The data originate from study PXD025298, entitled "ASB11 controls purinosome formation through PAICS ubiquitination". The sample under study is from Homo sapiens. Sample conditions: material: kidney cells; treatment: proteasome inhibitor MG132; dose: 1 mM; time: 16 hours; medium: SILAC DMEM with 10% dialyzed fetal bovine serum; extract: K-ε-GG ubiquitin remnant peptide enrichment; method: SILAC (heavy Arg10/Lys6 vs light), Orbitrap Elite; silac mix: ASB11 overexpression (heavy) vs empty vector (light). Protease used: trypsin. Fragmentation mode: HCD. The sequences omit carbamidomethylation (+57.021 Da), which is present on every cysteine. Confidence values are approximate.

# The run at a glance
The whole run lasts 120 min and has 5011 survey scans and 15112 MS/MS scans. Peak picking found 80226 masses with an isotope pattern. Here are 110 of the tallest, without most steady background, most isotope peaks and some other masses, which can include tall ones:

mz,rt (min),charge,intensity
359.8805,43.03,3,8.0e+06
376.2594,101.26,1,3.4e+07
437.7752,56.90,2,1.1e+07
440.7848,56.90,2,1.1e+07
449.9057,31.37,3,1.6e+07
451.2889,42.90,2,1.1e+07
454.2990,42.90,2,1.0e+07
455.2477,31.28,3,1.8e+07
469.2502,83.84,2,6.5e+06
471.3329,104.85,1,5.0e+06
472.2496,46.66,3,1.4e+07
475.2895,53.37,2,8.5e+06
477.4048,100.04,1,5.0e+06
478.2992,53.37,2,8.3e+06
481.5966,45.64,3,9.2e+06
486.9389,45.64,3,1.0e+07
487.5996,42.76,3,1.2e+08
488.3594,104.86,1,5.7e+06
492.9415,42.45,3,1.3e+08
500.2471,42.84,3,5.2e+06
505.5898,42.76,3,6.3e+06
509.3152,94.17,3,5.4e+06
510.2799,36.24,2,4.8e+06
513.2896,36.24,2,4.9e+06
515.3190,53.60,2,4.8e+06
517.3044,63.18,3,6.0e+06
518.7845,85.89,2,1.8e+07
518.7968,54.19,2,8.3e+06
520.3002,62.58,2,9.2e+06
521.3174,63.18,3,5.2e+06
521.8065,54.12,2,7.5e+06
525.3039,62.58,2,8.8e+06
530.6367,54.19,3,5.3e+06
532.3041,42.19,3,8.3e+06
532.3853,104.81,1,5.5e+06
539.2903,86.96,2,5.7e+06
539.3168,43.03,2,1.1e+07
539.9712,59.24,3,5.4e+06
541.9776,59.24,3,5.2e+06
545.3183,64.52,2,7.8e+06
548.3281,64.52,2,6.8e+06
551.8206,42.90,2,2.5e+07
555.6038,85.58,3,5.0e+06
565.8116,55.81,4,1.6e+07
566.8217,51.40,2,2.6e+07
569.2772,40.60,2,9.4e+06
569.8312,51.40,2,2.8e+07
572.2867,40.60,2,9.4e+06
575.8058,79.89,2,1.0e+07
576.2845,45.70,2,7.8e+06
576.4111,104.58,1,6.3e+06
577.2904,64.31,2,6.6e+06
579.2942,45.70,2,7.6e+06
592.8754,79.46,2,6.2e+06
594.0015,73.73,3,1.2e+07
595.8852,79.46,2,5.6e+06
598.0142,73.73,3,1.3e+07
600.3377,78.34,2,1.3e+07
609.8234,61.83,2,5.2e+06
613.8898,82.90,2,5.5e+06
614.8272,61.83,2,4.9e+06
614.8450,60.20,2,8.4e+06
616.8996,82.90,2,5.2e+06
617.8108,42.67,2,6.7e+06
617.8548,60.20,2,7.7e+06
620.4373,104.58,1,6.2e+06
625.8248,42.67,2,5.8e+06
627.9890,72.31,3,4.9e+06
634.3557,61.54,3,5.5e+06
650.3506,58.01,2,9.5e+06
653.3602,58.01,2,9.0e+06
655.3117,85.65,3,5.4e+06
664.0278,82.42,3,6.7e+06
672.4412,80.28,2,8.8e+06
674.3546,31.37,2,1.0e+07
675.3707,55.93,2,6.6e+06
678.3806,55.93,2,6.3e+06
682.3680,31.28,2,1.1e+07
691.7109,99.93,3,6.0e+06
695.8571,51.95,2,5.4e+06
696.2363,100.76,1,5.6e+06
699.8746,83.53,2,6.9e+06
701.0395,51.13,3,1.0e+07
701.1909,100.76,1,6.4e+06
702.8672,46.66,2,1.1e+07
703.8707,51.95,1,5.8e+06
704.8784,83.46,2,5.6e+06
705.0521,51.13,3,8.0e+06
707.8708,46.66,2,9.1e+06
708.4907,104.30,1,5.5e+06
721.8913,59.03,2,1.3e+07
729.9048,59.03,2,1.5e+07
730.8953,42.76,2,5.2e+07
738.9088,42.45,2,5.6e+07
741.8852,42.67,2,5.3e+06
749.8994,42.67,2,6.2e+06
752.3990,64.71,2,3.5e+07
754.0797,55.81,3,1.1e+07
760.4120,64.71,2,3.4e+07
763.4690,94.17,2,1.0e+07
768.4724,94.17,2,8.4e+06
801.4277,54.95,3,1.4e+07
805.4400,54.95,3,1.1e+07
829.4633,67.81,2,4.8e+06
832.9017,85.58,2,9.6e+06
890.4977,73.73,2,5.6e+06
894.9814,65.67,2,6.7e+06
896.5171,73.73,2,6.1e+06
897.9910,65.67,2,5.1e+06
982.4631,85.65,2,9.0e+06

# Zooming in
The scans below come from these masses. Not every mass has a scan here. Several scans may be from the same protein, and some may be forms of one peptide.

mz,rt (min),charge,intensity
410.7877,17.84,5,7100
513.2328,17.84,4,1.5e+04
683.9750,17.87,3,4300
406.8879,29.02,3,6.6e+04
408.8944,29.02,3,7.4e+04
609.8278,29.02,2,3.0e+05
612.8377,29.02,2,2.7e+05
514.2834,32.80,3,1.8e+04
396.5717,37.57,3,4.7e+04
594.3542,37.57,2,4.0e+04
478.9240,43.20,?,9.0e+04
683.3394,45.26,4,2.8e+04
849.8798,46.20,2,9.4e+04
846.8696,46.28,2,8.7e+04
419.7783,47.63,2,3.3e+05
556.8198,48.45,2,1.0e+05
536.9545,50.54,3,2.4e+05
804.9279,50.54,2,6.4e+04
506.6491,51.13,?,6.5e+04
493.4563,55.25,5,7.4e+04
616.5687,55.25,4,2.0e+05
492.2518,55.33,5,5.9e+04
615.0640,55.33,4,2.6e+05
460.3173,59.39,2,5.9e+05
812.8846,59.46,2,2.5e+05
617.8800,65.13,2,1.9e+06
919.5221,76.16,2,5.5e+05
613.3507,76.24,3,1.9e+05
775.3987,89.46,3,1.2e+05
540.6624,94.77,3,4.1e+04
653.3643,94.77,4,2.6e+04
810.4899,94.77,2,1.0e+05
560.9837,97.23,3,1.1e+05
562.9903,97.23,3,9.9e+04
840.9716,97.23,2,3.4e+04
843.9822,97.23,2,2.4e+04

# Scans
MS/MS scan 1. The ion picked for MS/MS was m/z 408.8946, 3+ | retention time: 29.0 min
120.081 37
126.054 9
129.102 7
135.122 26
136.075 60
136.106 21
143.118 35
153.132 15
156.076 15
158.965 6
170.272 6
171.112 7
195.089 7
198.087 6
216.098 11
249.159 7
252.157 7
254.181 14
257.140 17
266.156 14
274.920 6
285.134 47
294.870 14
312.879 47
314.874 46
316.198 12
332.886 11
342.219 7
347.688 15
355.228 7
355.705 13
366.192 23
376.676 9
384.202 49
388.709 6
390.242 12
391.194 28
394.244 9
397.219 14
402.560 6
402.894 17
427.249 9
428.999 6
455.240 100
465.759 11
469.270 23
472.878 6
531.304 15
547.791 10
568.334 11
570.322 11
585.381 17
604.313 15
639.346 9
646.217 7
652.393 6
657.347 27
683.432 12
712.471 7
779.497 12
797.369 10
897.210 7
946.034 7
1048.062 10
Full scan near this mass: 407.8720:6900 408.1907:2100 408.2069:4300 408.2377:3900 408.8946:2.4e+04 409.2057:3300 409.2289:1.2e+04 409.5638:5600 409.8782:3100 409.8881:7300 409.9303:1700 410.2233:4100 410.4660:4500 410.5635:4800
Interpreted peaks: 153.132 y1 +K[+6.0201], 254.181 y2 +T, 355.228 y3 +T, 469.270 y4 +N, 570.322 y5 +T, 657.347 y6 +S, 285.134 b2 +HF, 384.202 b3 +V, 455.240 b4 +A, 135.122 y1-H2O, 136.106 y1-NH3, 366.192 b3-H2O, 257.140 a2, 427.249 a4, 402.894 p-H2O+++, 120.081 immonium F
Shortlist:
1) HFVALSTNTTK[+6.0201] (prob. 0.99)
Source protein: Glucose-6-phosphate isomerase (GPI, P06744)

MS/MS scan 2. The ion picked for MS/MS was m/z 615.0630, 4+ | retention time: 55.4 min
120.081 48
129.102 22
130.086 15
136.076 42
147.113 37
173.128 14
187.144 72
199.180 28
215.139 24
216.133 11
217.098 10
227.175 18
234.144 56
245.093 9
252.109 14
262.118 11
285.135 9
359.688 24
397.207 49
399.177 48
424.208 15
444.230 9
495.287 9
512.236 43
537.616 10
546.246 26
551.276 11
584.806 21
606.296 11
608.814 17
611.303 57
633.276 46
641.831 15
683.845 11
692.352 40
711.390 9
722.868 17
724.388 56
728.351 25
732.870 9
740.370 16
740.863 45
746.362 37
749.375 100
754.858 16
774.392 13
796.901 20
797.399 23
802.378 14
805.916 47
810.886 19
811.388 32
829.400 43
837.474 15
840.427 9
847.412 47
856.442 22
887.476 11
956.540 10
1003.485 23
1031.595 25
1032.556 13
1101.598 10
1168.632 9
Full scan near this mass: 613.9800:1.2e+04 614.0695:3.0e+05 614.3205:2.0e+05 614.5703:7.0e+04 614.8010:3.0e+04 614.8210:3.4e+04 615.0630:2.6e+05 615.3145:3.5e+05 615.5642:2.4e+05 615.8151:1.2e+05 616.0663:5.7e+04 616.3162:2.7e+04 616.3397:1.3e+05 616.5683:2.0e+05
Interpreted peaks: 147.113 y1 +K, 234.144 y2 +S, 397.207 y3 +Y, 512.236 y4 +D, 611.303 y5 +V, 724.388 y6 +L, 837.474 y7 +I, 584.806 y10++ +HGH, 641.831 y11++ +N, 692.352 y12++ +T, 749.375 y13++ +N, 805.916 y14++ +L, 537.616 y14+++, 856.442 y15++ +T, 262.118 b2 +FN, 399.177 b3 +H, 546.246 b4 +F, 633.276 b5 +S, 746.362 b6 +L, 847.412 b7 +T, 424.208 b7++, 810.886 b14++, 129.102 y1-H2O, 130.086 y1-NH3, 216.133 y2-H2O, 683.845 y12-NH3++, 740.370 y13-H2O++, 740.863 y13-NH3++, 797.399 y14-NH3++, 245.093 b2-NH3, 728.351 b6-H2O, 829.400 b7-H2O, 802.378 b14-NH3++, 187.144 LT-CO internal, 199.180 IL-CO internal, 215.139 LT internal, 227.175 IL internal, 252.109 NH internal, 285.135 HF internal, 120.081 immonium F, 136.076 immonium Y, 811.388 b14++ M+1
Shortlist:
1) FNHFSLTLNTNHGHILVDYSK (prob. 0.99)
Source protein: Glucose-6-phosphate isomerase (GPI, P06744)

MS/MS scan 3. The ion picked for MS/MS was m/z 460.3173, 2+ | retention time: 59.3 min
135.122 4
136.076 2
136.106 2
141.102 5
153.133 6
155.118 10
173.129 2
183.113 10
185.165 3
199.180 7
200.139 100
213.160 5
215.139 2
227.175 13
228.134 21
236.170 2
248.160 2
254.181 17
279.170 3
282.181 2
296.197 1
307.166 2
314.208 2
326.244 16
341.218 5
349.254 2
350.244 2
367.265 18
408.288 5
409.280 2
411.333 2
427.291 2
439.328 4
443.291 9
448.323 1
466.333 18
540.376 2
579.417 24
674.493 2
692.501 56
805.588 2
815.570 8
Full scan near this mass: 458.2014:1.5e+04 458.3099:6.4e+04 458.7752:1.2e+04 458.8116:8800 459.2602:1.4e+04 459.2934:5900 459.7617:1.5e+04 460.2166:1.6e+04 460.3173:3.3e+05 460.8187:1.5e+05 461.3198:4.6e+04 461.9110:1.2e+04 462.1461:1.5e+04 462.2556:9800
Interpreted peaks: 153.133 y1 +K[+6.0201], 254.181 y2 +T, 367.265 y3 +L, 466.333 y4 +V, 579.417 y5 +I, 692.501 y6 +L, 805.588 y7 +I, 228.134 b2 +NI, 341.218 b3 +L, 135.122 y1-H2O, 136.106 y1-NH3, 236.170 y2-H2O, 349.254 y3-H2O, 448.323 y4-H2O, 674.493 y6-H2O, 200.139 a2, 185.165 IV-CO internal, 199.180 IL-CO internal, 213.160 IV internal, 215.139 LT internal, 227.175 IL internal, 296.197 VLT-H2O internal, 314.208 VLT internal, 326.244 LIV internal, 427.291 IVLT internal, 439.328 ILIV internal
Shortlist:
1) NILIVLTK[+6.0201] (prob. 0.99)
Source protein: THO complex subunit 2 (THOC2, Q8NI27)

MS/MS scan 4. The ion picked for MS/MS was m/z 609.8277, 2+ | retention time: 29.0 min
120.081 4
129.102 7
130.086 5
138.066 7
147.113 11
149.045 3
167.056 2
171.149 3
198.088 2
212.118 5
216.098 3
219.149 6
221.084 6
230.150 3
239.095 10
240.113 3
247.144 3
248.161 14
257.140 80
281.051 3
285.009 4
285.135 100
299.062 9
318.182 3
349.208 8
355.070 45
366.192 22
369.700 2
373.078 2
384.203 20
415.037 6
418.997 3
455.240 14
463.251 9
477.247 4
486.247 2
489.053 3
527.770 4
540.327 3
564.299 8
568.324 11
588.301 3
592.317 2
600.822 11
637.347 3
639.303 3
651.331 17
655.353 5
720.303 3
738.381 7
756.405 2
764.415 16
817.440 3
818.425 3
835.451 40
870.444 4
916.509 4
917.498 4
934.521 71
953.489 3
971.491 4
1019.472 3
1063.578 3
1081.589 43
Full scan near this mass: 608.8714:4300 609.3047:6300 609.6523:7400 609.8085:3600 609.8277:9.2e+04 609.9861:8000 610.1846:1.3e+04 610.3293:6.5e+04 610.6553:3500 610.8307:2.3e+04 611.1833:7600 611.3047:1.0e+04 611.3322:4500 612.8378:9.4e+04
Against scan 1, this peptide measures about 6.02 Da lighter. The peaks in common include scan 1's b2, b3 and b4. Moved by the same mass: scan 1's y1 to 147.113, y2 to 248.161, y3 to 349.208, y4 to 463.251, y5 to 564.299.
Interpreted peaks: 147.113 y1 +K, 248.161 y2 +T, 349.208 y3 +T, 463.251 y4 +N, 564.299 y5 +T, 651.331 y6 +S, 764.415 y7 +L, 835.451 y8 +A, 934.521 y9 +V, 1081.589 y10 +F, 285.135 b2 +HF, 384.203 b3 +V, 455.240 b4 +A, 568.324 b5 +L, 655.353 b6 +S, 756.405 b7 +T, 870.444 b8 +N, 971.491 b9 +T, 486.247 b9++, 129.102 y1-H2O, 130.086 y1-NH3, 230.150 y2-H2O, 817.440 y8-H2O, 818.425 y8-NH3, 916.509 y9-H2O, 917.498 y9-NH3, 1063.578 y10-H2O, 366.192 b3-H2O, 637.347 b6-H2O, 369.700 b7-H2O++, 953.489 b9-H2O, 477.247 b9-H2O++, 527.770 b10-H2O++, 257.140 a2, 540.327 a5, 600.822 p-H2O++, 198.088 TN-H2O internal, 216.098 TN internal, 219.149 FV-CO internal, 247.144 FV internal, 318.182 FVA internal, 120.081 immonium F
Shortlist:
1) HFVALSTNTTK (prob. 0.99)
Source protein: Glucose-6-phosphate isomerase (GPI, P06744)

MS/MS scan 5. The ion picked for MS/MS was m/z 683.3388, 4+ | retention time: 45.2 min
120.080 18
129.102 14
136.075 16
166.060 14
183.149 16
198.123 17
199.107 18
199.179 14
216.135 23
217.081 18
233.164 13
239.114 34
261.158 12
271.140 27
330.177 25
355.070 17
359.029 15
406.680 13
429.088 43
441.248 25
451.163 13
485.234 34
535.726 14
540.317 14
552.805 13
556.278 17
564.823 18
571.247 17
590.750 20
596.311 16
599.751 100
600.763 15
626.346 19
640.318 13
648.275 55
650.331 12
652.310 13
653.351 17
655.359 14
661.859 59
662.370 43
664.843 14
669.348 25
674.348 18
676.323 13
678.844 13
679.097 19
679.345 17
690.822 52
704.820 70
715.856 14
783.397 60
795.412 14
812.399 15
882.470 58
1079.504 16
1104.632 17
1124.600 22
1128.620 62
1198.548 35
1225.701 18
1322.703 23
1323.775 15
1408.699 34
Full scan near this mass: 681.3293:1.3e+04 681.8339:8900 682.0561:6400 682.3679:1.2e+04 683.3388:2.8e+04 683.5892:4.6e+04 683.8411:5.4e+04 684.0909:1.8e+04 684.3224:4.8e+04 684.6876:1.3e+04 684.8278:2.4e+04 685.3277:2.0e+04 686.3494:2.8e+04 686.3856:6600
Interpreted peaks: no assignments
Shortlist: no confident match

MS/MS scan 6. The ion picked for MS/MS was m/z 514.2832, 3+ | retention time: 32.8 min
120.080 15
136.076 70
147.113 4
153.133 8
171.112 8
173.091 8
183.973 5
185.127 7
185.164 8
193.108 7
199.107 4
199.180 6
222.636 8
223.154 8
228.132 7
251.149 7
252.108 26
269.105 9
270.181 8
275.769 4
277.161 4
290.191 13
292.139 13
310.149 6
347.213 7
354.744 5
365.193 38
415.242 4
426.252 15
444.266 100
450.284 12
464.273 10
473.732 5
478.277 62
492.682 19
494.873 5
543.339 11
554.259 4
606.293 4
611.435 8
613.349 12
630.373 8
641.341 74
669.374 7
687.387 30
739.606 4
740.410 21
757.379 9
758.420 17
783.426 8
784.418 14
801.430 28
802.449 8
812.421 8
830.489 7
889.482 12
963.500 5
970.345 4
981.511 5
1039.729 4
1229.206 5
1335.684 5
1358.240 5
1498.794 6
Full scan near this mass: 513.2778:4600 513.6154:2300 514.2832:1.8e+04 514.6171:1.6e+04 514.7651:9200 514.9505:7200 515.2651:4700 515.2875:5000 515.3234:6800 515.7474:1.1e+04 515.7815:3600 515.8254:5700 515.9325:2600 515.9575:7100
Interpreted peaks: 153.133 y1 +K[+6.0201], 290.191 y2 +H, 347.213 y3 +G, 444.266 y4 +P, 222.636 y4++, 543.339 y5 +V, 687.387 y7 +GS, 801.430 y8 +N, 252.108 b2 +HN, 365.193 b3 +I, 478.277 b4 +I, 641.341 b5 +Y, 740.410 b6 +V, 426.252 y4-H2O, 669.374 y7-H2O, 783.426 y8-H2O, 450.284 a4, 613.349 a5, 228.132 NI internal, 292.139 PGH internal, 136.076 immonium Y
Shortlist:
1) HNIIYVNGSVPGHK[+6.0201] (prob. 0.99)
Source protein: Large ribosomal subunit protein uL3m (MRPL3, P09001)

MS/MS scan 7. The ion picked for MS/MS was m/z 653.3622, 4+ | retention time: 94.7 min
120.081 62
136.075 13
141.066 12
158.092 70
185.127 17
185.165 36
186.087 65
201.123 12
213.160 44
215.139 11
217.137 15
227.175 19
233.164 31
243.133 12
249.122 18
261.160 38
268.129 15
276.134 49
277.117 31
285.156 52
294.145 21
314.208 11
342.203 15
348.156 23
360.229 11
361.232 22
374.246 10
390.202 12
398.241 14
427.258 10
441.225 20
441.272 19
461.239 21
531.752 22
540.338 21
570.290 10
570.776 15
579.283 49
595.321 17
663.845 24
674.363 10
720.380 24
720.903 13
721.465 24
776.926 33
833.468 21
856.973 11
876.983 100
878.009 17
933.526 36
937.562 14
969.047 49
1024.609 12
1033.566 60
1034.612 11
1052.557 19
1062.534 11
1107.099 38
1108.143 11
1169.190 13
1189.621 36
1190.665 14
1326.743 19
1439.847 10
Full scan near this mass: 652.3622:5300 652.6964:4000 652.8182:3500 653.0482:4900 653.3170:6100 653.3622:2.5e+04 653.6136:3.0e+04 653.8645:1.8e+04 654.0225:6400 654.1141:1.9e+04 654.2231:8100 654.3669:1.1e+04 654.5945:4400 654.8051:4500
Interpreted peaks: 185.127 y1 +R[+10.0083], 721.465 y6, 361.232 y6++, 1052.557 y9 +DSE, 1189.621 y10 +H, 595.321 y10++, 663.845 y11++ +H, 720.380 y12++ +I, 776.926 y13++ +I, 833.468 y14++ +L, 876.983 y15++ +S, 933.526 y16++ +I, 969.047 y17++ +A, 1033.566 y18++ +E, 1107.099 y19++ +F, 186.087 b2 +NA, 285.156 b3 +V, 398.241 b4 +L, 268.129 b3-NH3, 158.092 a2, 185.165 VL-CO internal, 201.123 IS internal, 213.160 VL internal, 227.175 LI internal, 233.164 LF-CO internal, 249.122 FE-CO internal, 261.160 LF internal, 277.117 FE internal, 314.208 ISL internal, 348.156 FEA internal, 360.229 VLF internal, 390.202 LFE internal, 461.239 LFEA internal, 120.081 immonium F
Shortlist:
1) NAVLFEAISLIIHHDSEPNLLVR[+10.0083] (prob. 0.99)
Source protein: AP-2 complex subunit alpha-2 (AP2A2, O94973)

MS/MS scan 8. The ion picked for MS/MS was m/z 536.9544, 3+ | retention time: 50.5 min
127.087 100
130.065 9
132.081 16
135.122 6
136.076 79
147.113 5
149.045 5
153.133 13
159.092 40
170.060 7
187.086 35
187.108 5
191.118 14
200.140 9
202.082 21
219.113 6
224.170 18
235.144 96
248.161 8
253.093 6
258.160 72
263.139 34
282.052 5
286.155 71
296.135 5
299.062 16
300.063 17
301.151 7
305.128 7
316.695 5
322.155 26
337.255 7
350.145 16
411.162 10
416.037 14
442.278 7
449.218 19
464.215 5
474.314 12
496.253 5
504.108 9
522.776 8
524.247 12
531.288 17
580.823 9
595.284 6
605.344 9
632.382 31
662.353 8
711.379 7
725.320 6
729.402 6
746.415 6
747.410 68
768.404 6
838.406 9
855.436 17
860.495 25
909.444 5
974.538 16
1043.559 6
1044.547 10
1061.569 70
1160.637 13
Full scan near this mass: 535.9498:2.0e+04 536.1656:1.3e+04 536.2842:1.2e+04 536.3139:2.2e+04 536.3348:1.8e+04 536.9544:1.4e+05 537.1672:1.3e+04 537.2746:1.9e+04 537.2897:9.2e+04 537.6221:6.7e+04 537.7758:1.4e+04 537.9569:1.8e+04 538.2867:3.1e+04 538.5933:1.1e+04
Interpreted peaks: 153.133 y1 +K[+6.0201], 224.170 y2 +A, 337.255 y3 +I, 474.314 y4 +H, 632.382 y6 +GT, 316.695 y6++, 747.410 y7 +D, 860.495 y8 +I, 974.538 y9 +N, 1061.569 y10 +S, 531.288 y10++, 1160.637 y11 +V, 580.823 y11++, 662.353 y12++ +Y, 286.155 b2 +VW, 449.218 b3 +Y, 135.122 y1-H2O, 729.402 y7-H2O, 1043.559 y10-H2O, 1044.547 y10-NH3, 522.776 y10-NH3++, 258.160 a2, 187.108 VS internal, 202.082 SN internal, 235.144 YV-CO internal, 263.139 YV internal, 296.135 GTH internal, 301.151 VSN internal, 322.155 WY-CO internal, 350.145 WY internal, 411.162 DGTH internal, 464.215 YVSN internal, 136.076 immonium Y, 159.092 immonium W
Shortlist:
1) VWYVSNIDGTHIAK[+6.0201] (prob. 0.99)
Source protein: Glucose-6-phosphate isomerase (GPI, P06744)

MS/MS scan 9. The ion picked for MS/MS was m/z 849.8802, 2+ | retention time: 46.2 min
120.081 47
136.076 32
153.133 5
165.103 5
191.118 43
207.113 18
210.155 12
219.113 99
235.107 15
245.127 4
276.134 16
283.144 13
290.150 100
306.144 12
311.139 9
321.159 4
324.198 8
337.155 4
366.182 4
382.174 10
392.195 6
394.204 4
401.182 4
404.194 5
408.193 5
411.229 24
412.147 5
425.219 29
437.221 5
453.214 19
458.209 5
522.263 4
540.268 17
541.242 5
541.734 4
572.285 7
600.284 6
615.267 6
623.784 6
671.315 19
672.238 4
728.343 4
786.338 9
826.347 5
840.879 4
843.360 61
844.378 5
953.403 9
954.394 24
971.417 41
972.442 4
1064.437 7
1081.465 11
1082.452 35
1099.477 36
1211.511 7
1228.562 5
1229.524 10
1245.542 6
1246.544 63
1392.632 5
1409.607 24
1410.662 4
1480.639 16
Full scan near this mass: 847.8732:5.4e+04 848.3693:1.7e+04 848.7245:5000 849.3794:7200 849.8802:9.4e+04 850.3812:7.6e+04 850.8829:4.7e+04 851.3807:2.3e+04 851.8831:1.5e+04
Interpreted peaks: 153.133 y1 +K[+6.0201], 210.155 y2 +G, 324.198 y3 +N, 411.229 y4 +S, 540.268 y5 +E, 671.315 y6 +M, 786.338 y7 +D, 843.360 y8 +G, 971.417 y9 +Q, 1099.477 y10 +Q, 1246.544 y11 +F, 1409.607 y12 +Y, 1480.639 y13 +A, 219.113 b2 +FA, 290.150 b3 +A, 453.214 b4 +Y, 600.284 b5 +F, 728.343 b6 +Q, 394.204 y4-NH3, 522.263 y5-H2O, 953.403 y9-H2O, 954.394 y9-NH3, 1081.465 y10-H2O, 1082.452 y10-NH3, 541.242 y10-H2O++, 541.734 y10-NH3++, 1229.524 y11-NH3, 615.267 y11-NH3++, 191.118 a2, 425.219 a4, 572.285 a5, 840.879 p-H2O++, 207.113 AY-CO internal, 235.107 AY internal, 276.134 FQ internal, 283.144 YF-CO internal, 306.144 AAY internal, 311.139 YF internal, 382.174 AYF internal, 404.194 FQQ internal, 120.081 immonium F, 136.076 immonium Y
Shortlist:
1) FAAYFQQGDMESNGK[+6.0201] (prob. 0.99)
Source protein: Glucose-6-phosphate isomerase (GPI, P06744)

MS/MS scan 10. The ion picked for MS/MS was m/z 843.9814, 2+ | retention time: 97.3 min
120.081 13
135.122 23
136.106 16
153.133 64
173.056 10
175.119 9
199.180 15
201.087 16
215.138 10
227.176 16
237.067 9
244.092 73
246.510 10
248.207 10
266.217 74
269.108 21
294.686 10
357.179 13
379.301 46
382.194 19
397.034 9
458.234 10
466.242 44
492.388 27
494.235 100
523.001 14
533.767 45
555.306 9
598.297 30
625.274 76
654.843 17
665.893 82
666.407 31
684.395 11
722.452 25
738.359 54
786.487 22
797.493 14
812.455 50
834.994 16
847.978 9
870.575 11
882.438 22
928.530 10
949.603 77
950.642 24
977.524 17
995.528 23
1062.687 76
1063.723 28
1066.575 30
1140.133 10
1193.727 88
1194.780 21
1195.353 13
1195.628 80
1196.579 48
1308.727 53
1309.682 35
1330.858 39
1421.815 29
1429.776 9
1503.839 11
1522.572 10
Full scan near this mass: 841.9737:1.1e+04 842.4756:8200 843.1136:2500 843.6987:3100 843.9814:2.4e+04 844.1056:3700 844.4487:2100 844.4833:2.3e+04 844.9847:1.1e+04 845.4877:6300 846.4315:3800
Interpreted peaks: 153.133 y1 +K[+6.0201], 266.217 y2 +L, 379.301 y3 +L, 492.388 y4 +I, 949.603 y9, 1062.687 y10 +I, 1193.727 y11 +M, 665.893 y12++ +H, 722.452 y13++ +L, 786.487 y15++ +GA, 173.056 b2 +DG, 244.092 b3 +A, 357.179 b4 +L, 494.235 b5 +H, 625.274 b6 +M, 738.359 b7 +I, 882.438 b9 +GS, 995.528 b10 +L, 533.767 b11++ +A, 598.297 b12++ +E, 654.843 b13++ +I, 135.122 y1-H2O, 136.106 y1-NH3, 248.207 y2-H2O, 466.242 a5, 834.994 p-H2O++, 199.180 IL-CO internal, 201.087 AE internal, 227.176 IL internal, 269.108 HM internal, 382.194 LHM internal
Shortlist:
1) DGALHMIGSLAEILLK[+6.0201] (prob. 0.99)
Source protein: Importin-7 (IPO7, O95373)

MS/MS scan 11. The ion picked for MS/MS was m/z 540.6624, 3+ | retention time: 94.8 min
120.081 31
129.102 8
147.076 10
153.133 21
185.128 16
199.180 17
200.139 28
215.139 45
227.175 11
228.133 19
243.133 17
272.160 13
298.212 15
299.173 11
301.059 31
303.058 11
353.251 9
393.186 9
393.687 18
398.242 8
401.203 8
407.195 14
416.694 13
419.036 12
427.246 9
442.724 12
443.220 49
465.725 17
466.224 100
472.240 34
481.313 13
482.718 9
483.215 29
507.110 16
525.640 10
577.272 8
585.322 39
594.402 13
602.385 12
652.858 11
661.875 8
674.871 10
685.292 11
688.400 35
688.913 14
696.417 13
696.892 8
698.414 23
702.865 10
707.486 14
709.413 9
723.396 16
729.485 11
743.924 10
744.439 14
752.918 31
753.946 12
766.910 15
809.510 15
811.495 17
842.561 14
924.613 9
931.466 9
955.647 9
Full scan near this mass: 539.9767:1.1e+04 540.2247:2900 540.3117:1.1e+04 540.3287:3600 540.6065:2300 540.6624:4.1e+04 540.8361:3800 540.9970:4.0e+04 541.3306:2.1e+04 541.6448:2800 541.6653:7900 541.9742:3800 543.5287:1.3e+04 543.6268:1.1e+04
Interpreted peaks: 185.128 y1 +R[+10.0083], 272.160 y2 +S, 401.203 y3 +E, 472.240 y4 +A, 585.322 y5 +L, 698.414 y6 +L, 811.495 y7 +L, 228.133 b2 +NL, 299.173 b3 +A, 696.417 b8, 200.139 a2, 298.212 LAL internal
Shortlist:
1) NLALGGGLLLLLAESR[+10.0083] (prob. 0.99)
Source protein: Surfeit locus protein 4 (SURF4, O15260)

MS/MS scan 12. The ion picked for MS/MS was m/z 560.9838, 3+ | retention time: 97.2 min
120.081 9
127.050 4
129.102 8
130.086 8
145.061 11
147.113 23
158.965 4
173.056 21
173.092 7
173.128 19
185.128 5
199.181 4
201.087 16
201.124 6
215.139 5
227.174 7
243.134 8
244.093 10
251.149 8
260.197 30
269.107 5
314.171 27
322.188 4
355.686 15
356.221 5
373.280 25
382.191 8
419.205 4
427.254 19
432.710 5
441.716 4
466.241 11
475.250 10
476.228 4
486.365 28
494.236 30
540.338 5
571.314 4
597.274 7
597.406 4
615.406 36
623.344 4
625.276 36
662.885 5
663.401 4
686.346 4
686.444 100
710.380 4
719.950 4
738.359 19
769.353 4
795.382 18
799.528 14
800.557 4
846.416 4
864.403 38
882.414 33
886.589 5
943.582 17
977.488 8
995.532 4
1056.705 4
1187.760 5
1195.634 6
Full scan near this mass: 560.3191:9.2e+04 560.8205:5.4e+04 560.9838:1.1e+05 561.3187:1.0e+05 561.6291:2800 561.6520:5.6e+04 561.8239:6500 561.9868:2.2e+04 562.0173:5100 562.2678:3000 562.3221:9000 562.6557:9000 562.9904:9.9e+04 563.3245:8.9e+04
Relative to scan 10, this peptide measures about 6.02 Da lighter. Recurring here: that scan's b2, b3, b5, b6 and b7. Moved by the same mass: that scan's y1 to 147.113, y2 to 260.197, y3 to 373.280, y4 to 486.365, y9 to 943.582.
Interpreted peaks: 147.113 y1 +K, 260.197 y2 +L, 373.280 y3 +L, 486.365 y4 +I, 615.406 y5 +E, 686.444 y6 +A, 799.528 y7 +L, 943.582 y9 +GS, 662.885 y12++ +HMI, 173.056 b2 +DG, 244.093 b3 +A, 494.236 b5 +LH, 625.276 b6 +M, 738.359 b7 +I, 795.382 b8 +G, 882.414 b9 +S, 129.102 y1-H2O, 130.086 y1-NH3, 476.228 b5-H2O, 864.403 b9-H2O, 432.710 b9-H2O++, 977.488 b10-H2O, 145.061 a2, 466.241 a5, 597.274 a6, 173.092 AE-CO internal, 173.128 SL-CO internal, 185.128 AL internal, 199.181 IL-CO internal, 201.087 AE internal, 201.124 SL internal, 215.139 EI-CO internal, 227.174 IL internal, 243.134 EI internal, 251.149 LH internal, 269.107 HM internal, 314.171 LAE internal, 322.188 ALH internal, 356.221 EIL internal, 382.191 LHM internal, 427.254 LAEI internal
Shortlist:
1) DGALHMIGSLAEILLK (prob. 0.99)
Source protein: Importin-7 (IPO7, O95373)

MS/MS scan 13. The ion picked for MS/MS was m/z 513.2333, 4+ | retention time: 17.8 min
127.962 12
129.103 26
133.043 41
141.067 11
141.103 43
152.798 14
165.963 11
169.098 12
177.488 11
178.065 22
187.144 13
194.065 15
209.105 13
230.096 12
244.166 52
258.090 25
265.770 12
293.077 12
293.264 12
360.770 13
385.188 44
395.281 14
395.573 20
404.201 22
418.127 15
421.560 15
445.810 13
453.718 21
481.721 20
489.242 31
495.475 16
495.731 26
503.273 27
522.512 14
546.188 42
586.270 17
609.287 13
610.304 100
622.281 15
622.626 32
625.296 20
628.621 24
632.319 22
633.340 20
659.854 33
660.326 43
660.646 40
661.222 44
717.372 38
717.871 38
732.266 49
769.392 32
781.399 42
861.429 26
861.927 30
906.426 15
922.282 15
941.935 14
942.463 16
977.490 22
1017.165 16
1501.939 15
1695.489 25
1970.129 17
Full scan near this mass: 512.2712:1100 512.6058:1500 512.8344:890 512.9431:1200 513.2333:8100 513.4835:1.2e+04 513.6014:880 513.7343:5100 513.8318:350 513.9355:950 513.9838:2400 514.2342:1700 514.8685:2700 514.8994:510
Interpreted peaks: 244.166 y2 +PK, 404.201 y3 +C, 503.273 y4 +V, 632.319 y5 +E, 769.392 y6 +H, 385.188 y6++, 906.426 y7 +H, 453.718 y7++, 977.490 y8 +A, 489.242 y8++, 610.304 y9++ +K[+114.0429], 659.854 y10++ +V, 717.372 y11++ +D, 781.399 y13++ +GA, 861.429 y14++ +C, 660.326 y16+++ +PC, 495.475 y16++++, 169.098 b2 +AP, 546.188 b5 +CCG, 732.266 b7 +AD, 129.103 y1-H2O, 141.103 a2, 209.105 AH internal, 418.127 PCC internal, 661.222 PCCGAD internal, 133.043 immonium C(cam), 495.731 y16++++ M+1, 717.871 y11++ M+1, 861.927 y14++ M+1
Shortlist:
1) APCCGADVK[+114.0429]AHHEVCPK (prob. 0.99)
Source protein: TNF receptor-associated factor 2 (TRAF2, Q12933)

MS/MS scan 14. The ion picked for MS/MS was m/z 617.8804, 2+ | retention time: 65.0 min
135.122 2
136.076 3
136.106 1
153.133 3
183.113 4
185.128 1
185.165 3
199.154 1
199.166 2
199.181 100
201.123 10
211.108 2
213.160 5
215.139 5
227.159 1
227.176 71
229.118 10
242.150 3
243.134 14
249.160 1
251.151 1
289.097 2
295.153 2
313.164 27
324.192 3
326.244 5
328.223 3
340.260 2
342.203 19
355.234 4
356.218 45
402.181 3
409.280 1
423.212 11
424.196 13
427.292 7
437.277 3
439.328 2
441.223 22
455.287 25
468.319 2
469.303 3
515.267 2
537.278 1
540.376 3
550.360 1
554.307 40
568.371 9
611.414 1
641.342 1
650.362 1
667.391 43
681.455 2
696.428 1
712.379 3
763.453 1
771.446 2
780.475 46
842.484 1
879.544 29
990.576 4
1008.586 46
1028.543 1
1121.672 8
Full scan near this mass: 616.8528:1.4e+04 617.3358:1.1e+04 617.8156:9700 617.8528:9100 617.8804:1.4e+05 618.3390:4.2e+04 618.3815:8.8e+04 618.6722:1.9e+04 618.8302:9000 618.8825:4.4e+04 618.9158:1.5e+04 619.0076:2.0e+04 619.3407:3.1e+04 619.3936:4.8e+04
Interpreted peaks: 153.133 y1 +K[+6.0201], 313.164 y2 +C, 441.223 y3 +Q, 554.307 y4 +L, 667.391 y5 +I, 780.475 y6 +I, 879.544 y7 +V, 1008.586 y8 +E, 1121.672 y9 +L, 227.176 b2 +LL, 356.218 b3 +E, 455.287 b4 +V, 568.371 b5 +I, 681.455 b6 +I, 135.122 y1-H2O, 136.106 y1-NH3, 295.153 y2-H2O, 423.212 y3-H2O, 424.196 y3-NH3, 537.278 y4-NH3, 650.362 y5-NH3, 763.453 y6-NH3, 990.576 y8-H2O, 437.277 b4-H2O, 550.360 b5-H2O, 199.181 a2, 328.223 a3, 427.292 a4, 540.376 a5, 185.165 VI-CO internal, 201.123 EV-CO internal, 211.108 EV-H2O internal, 213.160 VI internal, 215.139 LE-CO internal, 229.118 EV internal, 242.150 LQ internal, 243.134 LE internal, 289.097 QC internal, 324.192 LEV-H2O internal, 326.244 VII internal, 340.260 IIL internal, 342.203 LEV internal, 355.234 ILQ internal, 402.181 LQC internal, 439.328 VIIL internal, 468.319 IILQ internal, 515.267 ILQC internal
Shortlist:
1) LLEVIILQCK[+6.0201] (prob. 0.99)
Source protein: Importin-7 (IPO7, O95373) (or a close relative)

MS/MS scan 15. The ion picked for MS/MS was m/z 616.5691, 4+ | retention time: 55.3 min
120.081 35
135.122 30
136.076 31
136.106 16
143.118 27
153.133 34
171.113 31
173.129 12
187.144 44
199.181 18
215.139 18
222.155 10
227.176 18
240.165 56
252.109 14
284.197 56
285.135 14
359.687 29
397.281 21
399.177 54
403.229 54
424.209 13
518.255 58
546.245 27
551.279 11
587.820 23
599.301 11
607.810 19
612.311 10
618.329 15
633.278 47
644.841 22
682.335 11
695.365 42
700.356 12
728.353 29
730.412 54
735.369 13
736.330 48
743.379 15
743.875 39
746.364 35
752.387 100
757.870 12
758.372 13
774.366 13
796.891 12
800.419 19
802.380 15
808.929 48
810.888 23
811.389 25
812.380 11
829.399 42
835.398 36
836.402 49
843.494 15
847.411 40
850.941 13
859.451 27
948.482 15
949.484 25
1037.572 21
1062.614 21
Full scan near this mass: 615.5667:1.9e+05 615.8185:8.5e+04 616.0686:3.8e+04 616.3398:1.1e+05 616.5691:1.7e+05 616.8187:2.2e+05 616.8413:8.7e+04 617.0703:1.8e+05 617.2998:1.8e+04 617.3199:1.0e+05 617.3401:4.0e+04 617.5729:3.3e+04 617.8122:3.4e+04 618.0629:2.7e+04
Against scan 2, this peptide measures about 6.02 Da heavier. Shared peaks include that scan's b3, b4, b5, b6, b7, b7++ and b14++. Shifted by that mass: that scan's y1 to 153.133, y2 to 240.165, y3 to 403.229, y4 to 518.255, y6 to 730.412.
Interpreted peaks: 153.133 y1 +K[+6.0201], 240.165 y2 +S, 403.229 y3 +Y, 518.255 y4 +D, 730.412 y6 +LV, 843.494 y7 +I, 1037.572 y9 +GH, 587.820 y10++ +H, 644.841 y11++ +N, 695.365 y12++ +T, 752.387 y13++ +N, 808.929 y14++ +L, 859.451 y15++ +T, 399.177 b3 +FNH, 546.245 b4 +F, 633.278 b5 +S, 746.364 b6 +L, 847.411 b7 +T, 424.209 b7++, 810.888 b14++, 135.122 y1-H2O, 136.106 y1-NH3, 222.155 y2-H2O, 743.379 y13-H2O++, 743.875 y13-NH3++, 800.419 y14-NH3++, 850.941 y15-NH3++, 728.353 b6-H2O, 829.399 b7-H2O, 802.380 b14-NH3++, 612.311 p-NH3++++, 187.144 LT-CO internal, 199.181 IL-CO internal, 215.139 LT internal, 227.176 IL internal, 252.109 NH internal, 285.135 HF internal, 120.081 immonium F, 136.076 immonium Y, 811.389 b14++ M+1
Shortlist:
1) FNHFSLTLNTNHGHILVDYSK[+6.0201] (prob. 0.99)
Source protein: Glucose-6-phosphate isomerase (GPI, P06744)

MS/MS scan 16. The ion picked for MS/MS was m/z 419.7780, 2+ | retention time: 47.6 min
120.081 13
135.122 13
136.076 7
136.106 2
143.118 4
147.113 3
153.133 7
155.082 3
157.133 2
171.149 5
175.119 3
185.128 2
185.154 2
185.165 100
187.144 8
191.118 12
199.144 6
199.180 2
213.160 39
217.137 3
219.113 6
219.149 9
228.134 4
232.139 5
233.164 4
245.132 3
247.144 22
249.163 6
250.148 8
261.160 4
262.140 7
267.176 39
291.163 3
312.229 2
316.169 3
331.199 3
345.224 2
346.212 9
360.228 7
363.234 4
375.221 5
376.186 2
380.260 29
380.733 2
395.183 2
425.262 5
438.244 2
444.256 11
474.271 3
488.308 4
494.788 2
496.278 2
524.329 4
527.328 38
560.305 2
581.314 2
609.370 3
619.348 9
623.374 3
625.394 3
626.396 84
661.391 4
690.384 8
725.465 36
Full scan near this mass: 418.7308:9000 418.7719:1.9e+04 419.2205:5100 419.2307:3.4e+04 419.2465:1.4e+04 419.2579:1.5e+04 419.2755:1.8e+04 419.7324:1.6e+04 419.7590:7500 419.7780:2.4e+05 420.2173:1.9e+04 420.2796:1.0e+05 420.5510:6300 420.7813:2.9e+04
Interpreted peaks: 153.133 y1 +K[+6.0201], 267.176 y2 +N, 380.260 y3 +L, 527.328 y4 +F, 626.396 y5 +V, 213.160 b2 +VI, 312.229 b3 +V, 135.122 y1-H2O, 136.106 y1-NH3, 249.163 y2-H2O, 250.148 y2-NH3, 363.234 y3-NH3, 609.370 y5-NH3, 185.165 a2, 219.149 VF-CO internal, 228.134 LN internal, 233.164 FL-CO internal, 247.144 VF internal, 261.160 FL internal, 360.228 IVF internal, 474.271 VFLN internal, 120.081 immonium F
Shortlist:
1) VIVFLNK[+6.0201] (prob. 0.99)
Source protein: Vomeronasal type-1 receptor 5 (VN1R5, Q7Z5H4)

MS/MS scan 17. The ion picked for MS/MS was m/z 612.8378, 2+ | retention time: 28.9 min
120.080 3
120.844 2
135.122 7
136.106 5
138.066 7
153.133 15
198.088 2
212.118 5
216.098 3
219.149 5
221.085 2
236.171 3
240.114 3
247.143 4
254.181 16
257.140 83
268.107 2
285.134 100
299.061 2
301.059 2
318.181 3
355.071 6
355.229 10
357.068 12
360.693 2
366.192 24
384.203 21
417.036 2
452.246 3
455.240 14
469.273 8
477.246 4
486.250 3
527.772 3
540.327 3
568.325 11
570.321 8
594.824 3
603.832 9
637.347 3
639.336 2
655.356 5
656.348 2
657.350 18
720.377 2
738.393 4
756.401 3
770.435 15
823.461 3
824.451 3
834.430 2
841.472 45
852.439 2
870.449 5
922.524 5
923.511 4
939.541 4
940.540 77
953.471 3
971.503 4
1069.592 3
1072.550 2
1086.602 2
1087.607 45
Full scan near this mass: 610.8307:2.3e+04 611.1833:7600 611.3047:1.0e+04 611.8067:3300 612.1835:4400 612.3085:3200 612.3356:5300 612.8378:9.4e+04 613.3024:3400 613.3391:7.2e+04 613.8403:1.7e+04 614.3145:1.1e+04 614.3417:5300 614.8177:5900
Same neutral mass as scan 1, in a different charge state and at about the same time. The peaks in common include scan 1's b3, b4, y1, y2, y3, y4, y5 and y6.
Interpreted peaks: 153.133 y1 +K[+6.0201], 254.181 y2 +T, 355.229 y3 +T, 469.273 y4 +N, 570.321 y5 +T, 657.350 y6 +S, 770.435 y7 +L, 841.472 y8 +A, 940.540 y9 +V, 1087.607 y10 +F, 285.134 b2 +HF, 384.203 b3 +V, 455.240 b4 +A, 568.325 b5 +L, 655.356 b6 +S, 756.401 b7 +T, 870.449 b8 +N, 971.503 b9 +T, 486.250 b9++, 1072.550 b10 +T, 135.122 y1-H2O, 136.106 y1-NH3, 236.171 y2-H2O, 452.246 y4-NH3, 639.336 y6-H2O, 823.461 y8-H2O, 824.451 y8-NH3, 922.524 y9-H2O, 923.511 y9-NH3, 1069.592 y10-H2O, 366.192 b3-H2O, 637.347 b6-H2O, 738.393 b7-H2O, 852.439 b8-H2O, 477.246 b9-H2O++, 527.772 b10-H2O++, 257.140 a2, 540.327 a5, 603.832 p-H2O++, 198.088 TN-H2O internal, 216.098 TN internal, 219.149 FV-CO internal, 247.143 FV internal, 318.181 FVA internal, 120.080 immonium F
Shortlist:
1) HFVALSTNTTK[+6.0201] (prob. 0.99)
Source protein: Glucose-6-phosphate isomerase (GPI, P06744)

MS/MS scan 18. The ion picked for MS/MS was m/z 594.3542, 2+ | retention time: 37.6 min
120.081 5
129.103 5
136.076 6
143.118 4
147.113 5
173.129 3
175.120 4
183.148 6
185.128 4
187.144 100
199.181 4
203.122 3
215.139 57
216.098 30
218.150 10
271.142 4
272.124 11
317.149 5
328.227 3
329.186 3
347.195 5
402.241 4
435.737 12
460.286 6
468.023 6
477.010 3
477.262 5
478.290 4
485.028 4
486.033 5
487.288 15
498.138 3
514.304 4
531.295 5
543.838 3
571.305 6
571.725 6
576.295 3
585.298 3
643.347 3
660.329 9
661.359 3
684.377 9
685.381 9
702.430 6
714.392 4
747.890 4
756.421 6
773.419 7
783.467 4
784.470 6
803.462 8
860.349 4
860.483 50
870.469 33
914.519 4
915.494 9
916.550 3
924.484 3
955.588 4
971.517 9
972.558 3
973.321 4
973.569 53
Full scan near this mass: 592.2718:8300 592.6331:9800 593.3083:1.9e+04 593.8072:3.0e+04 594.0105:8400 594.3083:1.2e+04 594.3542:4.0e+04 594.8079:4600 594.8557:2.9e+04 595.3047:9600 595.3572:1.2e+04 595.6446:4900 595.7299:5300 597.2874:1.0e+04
Interpreted peaks: 147.113 y1 +K, 218.150 y2 +A, 347.195 y3 +E, 460.286 y4 +L, 702.430 y5 +K[+114.0429], 803.462 y6 +T, 402.241 y6++, 860.483 y7 +G, 973.569 y8 +L, 487.288 y8++, 543.838 y9++ +L, 215.139 b2 +TL, 328.227 b3 +L, 129.103 y1-H2O, 329.186 y3-H2O, 685.381 y5-NH3, 478.290 y8-H2O++, 477.262 b8-NH3++, 187.144 a2, 514.304 LGTK[+114.0429] internal
Shortlist:
1) TLLGTK[+114.0429]LEAK (prob. 0.99)
Source protein: TNF receptor-associated factor 2 (TRAF2, Q12933)

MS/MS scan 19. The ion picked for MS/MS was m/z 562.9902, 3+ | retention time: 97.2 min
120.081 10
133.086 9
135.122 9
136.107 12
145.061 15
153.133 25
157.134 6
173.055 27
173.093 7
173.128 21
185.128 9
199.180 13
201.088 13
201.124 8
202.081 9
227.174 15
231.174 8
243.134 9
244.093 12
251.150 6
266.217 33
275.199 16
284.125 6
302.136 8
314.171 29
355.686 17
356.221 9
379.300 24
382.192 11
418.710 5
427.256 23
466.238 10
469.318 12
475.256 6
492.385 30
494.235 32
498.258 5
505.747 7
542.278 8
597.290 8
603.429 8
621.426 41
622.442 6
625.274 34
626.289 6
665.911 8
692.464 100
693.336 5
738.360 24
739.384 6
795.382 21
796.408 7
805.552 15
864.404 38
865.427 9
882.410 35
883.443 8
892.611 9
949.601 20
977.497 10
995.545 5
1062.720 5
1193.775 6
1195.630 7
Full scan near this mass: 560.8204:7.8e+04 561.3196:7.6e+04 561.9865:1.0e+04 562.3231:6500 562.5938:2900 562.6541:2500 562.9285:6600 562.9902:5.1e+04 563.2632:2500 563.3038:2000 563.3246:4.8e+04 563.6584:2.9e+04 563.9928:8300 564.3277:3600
Same neutral mass as scan 10, at another charge and at about the same time. Shared peaks include that scan's b5, b6, b7, y1, y2, y3, y4 and y9.
Interpreted peaks: 153.133 y1 +K[+6.0201], 266.217 y2 +L, 379.300 y3 +L, 492.385 y4 +I, 621.426 y5 +E, 692.464 y6 +A, 805.552 y7 +L, 949.601 y9 +GS, 173.055 b2 +DG, 244.093 b3 +A, 494.235 b5 +LH, 625.274 b6 +M, 738.360 b7 +I, 795.382 b8 +G, 882.410 b9 +S, 498.258 b10++ +L, 135.122 y1-H2O, 136.107 y1-NH3, 864.404 b9-H2O, 977.497 b10-H2O, 145.061 a2, 466.238 a5, 597.290 a6, 157.134 AL-CO internal, 173.093 AE-CO internal, 173.128 SL-CO internal, 185.128 AL internal, 199.180 IL-CO internal, 201.088 AE internal, 201.124 SL internal, 227.174 IL internal, 243.134 EI internal, 251.150 LH internal, 314.171 LAE internal, 356.221 EIL internal, 382.192 LHM internal, 427.256 LAEI internal
Shortlist:
1) DGALHMIGSLAEILLK[+6.0201] (prob. 0.99)
Source protein: Importin-7 (IPO7, O95373)

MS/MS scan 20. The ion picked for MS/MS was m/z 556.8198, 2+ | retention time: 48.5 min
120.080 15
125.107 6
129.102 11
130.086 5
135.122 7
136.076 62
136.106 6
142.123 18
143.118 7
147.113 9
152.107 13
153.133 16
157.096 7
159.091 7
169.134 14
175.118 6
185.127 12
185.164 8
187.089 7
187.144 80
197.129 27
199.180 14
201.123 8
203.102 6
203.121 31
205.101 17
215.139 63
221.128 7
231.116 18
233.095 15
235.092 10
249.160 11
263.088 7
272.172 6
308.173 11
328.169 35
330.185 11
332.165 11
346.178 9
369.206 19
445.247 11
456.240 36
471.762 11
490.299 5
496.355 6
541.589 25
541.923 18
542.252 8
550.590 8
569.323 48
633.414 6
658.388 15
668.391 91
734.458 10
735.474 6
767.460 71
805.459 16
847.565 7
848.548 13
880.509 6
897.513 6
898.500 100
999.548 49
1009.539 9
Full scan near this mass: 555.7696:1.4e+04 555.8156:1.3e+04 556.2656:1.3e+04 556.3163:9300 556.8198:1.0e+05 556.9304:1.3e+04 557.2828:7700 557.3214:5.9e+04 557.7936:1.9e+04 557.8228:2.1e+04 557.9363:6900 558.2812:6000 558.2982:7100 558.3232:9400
Interpreted peaks: 153.133 y1 +K[+6.0201], 369.206 y3 +SE, 456.240 y4 +S, 569.323 y5 +L, 668.391 y6 +V, 767.460 y7 +V, 898.500 y8 +M, 999.548 y9 +T, 215.139 b2 +LT, 346.178 b3 +M, 445.247 b4 +V, 135.122 y1-H2O, 136.106 y1-NH3, 197.129 b2-H2O, 328.169 b3-H2O, 187.144 a2, 201.123 LS internal, 203.121 MV-CO internal, 205.101 TM-CO internal, 231.116 MV internal, 233.095 TM internal, 330.185 MVV internal, 332.165 TMV internal
Shortlist:
1) LTMVVLSSEK[+6.0201] (prob. 0.99)
Source protein: THO complex subunit 2 (THOC2, Q8NI27)

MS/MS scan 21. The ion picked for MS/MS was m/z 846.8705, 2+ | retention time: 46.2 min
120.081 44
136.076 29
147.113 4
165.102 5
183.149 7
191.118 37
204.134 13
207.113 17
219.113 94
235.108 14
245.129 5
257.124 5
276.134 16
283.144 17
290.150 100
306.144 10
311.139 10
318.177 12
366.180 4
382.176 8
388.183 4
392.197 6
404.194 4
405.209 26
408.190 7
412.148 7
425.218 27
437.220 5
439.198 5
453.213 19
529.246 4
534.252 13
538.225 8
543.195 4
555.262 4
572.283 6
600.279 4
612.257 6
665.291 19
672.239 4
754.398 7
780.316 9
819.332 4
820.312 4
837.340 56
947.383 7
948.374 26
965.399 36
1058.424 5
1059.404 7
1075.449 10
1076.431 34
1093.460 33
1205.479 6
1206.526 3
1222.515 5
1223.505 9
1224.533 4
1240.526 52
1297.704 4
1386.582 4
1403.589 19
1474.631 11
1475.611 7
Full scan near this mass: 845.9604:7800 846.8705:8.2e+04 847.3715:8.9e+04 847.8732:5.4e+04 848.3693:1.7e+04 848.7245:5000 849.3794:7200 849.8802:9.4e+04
Relative to scan 9, this peptide measures about 6.02 Da lighter. Recurring here: that scan's b2, b3, b4 and b5. Shifted by that mass: scan 9's y1 to 147.113, y2 to 204.134, y3 to 318.177, y4 to 405.209, y5 to 534.252.
Interpreted peaks: 147.113 y1 +K, 204.134 y2 +G, 318.177 y3 +N, 405.209 y4 +S, 534.252 y5 +E, 665.291 y6 +M, 780.316 y7 +D, 837.340 y8 +G, 965.399 y9 +Q, 1093.460 y10 +Q, 1240.526 y11 +F, 1403.589 y12 +Y, 1474.631 y13 +A, 219.113 b2 +FA, 290.150 b3 +A, 453.213 b4 +Y, 600.279 b5 +F, 388.183 y4-NH3, 819.332 y8-H2O, 820.312 y8-NH3, 947.383 y9-H2O, 948.374 y9-NH3, 1075.449 y10-H2O, 1076.431 y10-NH3, 538.225 y10-H2O++, 1222.515 y11-H2O, 1223.505 y11-NH3, 612.257 y11-NH3++, 191.118 a2, 425.218 a4, 572.283 a5, 207.113 AY-CO internal, 235.108 AY internal, 257.124 QQ internal, 276.134 FQ internal, 283.144 YF-CO internal, 306.144 AAY internal, 311.139 YF internal, 382.176 AYF internal, 404.194 FQQ internal, 439.198 YFQ internal, 120.081 immonium F, 136.076 immonium Y, 1475.611 y13 M+1
Shortlist:
1) FAAYFQQGDMESNGK (prob. 0.99)
Source protein: Glucose-6-phosphate isomerase (GPI, P06744)

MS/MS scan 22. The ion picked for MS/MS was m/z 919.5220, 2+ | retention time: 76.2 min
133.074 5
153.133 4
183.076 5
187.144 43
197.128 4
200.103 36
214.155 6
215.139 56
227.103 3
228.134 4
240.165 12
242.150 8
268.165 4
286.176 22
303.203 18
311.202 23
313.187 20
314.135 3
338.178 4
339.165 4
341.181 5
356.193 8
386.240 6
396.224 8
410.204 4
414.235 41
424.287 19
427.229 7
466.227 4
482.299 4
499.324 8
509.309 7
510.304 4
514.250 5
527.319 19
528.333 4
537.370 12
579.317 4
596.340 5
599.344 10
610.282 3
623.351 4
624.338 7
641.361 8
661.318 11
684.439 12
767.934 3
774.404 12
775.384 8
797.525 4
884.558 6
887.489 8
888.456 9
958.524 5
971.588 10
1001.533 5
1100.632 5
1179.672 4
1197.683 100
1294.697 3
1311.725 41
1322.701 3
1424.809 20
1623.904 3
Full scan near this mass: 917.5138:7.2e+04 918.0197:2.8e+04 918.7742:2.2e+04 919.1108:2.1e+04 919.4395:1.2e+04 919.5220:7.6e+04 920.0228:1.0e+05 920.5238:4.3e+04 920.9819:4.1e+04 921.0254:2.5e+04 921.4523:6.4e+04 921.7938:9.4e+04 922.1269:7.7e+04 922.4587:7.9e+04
Interpreted peaks: 153.133 y1 +K[+6.0201], 240.165 y2 +S, 311.202 y3 +A, 424.287 y4 +I, 537.370 y5 +I, 684.439 y6 +F, 797.525 y7 +L, 884.558 y8 +S, 971.588 y9 +S, 1100.632 y10 +E, 1197.683 y11 +P, 599.344 y11++, 1311.725 y12 +N, 1424.809 y13 +L, 1623.904 y15 +AQ, 215.139 b2 +TL, 286.176 b3 +A, 414.235 b4 +Q, 527.319 b5 +L, 641.361 b6 +N, 1179.672 y11-H2O, 1294.697 y12-NH3, 767.934 y14-H2O++, 197.128 b2-H2O, 268.165 b3-H2O, 396.224 b4-H2O, 509.309 b5-H2O, 623.351 b6-H2O, 624.338 b6-NH3, 187.144 a2, 386.240 a4, 499.324 a5, 200.103 AQ internal, 214.155 QL-CO internal, 227.103 PE internal, 228.134 LN internal, 242.150 QL internal, 313.187 LAQ internal, 314.135 PES internal, 356.193 QLN internal, 427.229 AQLN internal, 514.250 PESSL internal, 661.318 PESSLF internal, 510.304 b5-H2O M+1
Shortlist:
1) TLAQLNPESSLFIIASK[+6.0201] (prob. 0.99)
Source protein: Glucose-6-phosphate isomerase (GPI, P06744)

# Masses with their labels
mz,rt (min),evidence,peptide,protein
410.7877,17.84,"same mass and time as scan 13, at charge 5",APCCGADVK[+114.0429]AHHEVCPK,TRAF2
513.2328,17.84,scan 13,APCCGADVK[+114.0429]AHHEVCPK,TRAF2
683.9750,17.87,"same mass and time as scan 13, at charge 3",APCCGADVK[+114.0429]AHHEVCPK,TRAF2
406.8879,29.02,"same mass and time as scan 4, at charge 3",HFVALSTNTTK,GPI
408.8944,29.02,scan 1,HFVALSTNTTK[+6.0201],GPI
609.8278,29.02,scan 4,HFVALSTNTTK,GPI
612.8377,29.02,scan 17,HFVALSTNTTK[+6.0201],GPI
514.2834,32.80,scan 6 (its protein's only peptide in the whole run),HNIIYVNGSVPGHK[+6.0201],MRPL3 (rests on one peptide)
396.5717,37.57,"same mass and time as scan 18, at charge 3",TLLGTK[+114.0429]LEAK,TRAF2
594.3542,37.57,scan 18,TLLGTK[+114.0429]LEAK,TRAF2
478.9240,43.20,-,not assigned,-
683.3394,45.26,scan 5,not assigned,-
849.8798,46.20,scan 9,FAAYFQQGDMESNGK[+6.0201],GPI
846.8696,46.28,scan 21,FAAYFQQGDMESNGK,GPI
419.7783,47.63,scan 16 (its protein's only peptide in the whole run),VIVFLNK[+6.0201],VN1R5 (rests on one peptide)
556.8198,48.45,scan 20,LTMVVLSSEK[+6.0201],THOC2
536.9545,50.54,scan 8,VWYVSNIDGTHIAK[+6.0201],GPI
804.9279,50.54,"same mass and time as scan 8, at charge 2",VWYVSNIDGTHIAK[+6.0201],GPI
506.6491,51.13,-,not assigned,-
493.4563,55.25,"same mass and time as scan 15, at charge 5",FNHFSLTLNTNHGHILVDYSK[+6.0201],GPI
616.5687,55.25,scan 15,FNHFSLTLNTNHGHILVDYSK[+6.0201],GPI
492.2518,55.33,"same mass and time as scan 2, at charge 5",FNHFSLTLNTNHGHILVDYSK,GPI
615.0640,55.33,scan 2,FNHFSLTLNTNHGHILVDYSK,GPI
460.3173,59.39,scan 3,NILIVLTK[+6.0201],THOC2
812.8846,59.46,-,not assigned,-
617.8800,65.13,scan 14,LLEVIILQCK[+6.0201],IPO7 (or a close relative)
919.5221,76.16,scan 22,TLAQLNPESSLFIIASK[+6.0201],GPI
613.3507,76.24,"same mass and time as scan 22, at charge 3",TLAQLNPESSLFIIASK[+6.0201],GPI
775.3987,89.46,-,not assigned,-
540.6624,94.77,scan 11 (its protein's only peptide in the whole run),NLALGGGLLLLLAESR[+10.0083],SURF4 (rests on one peptide)
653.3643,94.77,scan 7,NAVLFEAISLIIHHDSEPNLLVR[+10.0083],AP2A2
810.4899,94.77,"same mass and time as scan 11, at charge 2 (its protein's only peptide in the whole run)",NLALGGGLLLLLAESR[+10.0083],SURF4 (rests on one peptide)
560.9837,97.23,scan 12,DGALHMIGSLAEILLK,IPO7
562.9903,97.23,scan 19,DGALHMIGSLAEILLK[+6.0201],IPO7
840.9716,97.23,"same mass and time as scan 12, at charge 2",DGALHMIGSLAEILLK,IPO7
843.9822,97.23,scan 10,DGALHMIGSLAEILLK[+6.0201],IPO7

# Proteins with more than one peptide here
- Scans 1, 2, 4, 8, 9, 15, 17, 21 and 22: 5 peptides of Glucose-6-phosphate isomerase (GPI, P06744). These scans cover residues 37-57, 181-211, 242-252 and 348-362 of its 558 residues.
- Scans 3 and 20: 2 peptides of THO complex subunit 2 (THOC2, Q8NI27). These scans cover residues 313-322 and 1122-1129 of its 1593 residues.
- Scans 10, 12, 14 and 19: 2 peptides of Importin-7 (IPO7, O95373). These scans cover residues 430-445 and 741-750 of its 1038 residues. 1 of the peptides could also come from a close relative.
- Scans 13 and 18: 2 peptides of TNF receptor-associated factor 2 (TRAF2, Q12933). These scans cover residues 22-31 and 168-184 of its 501 residues.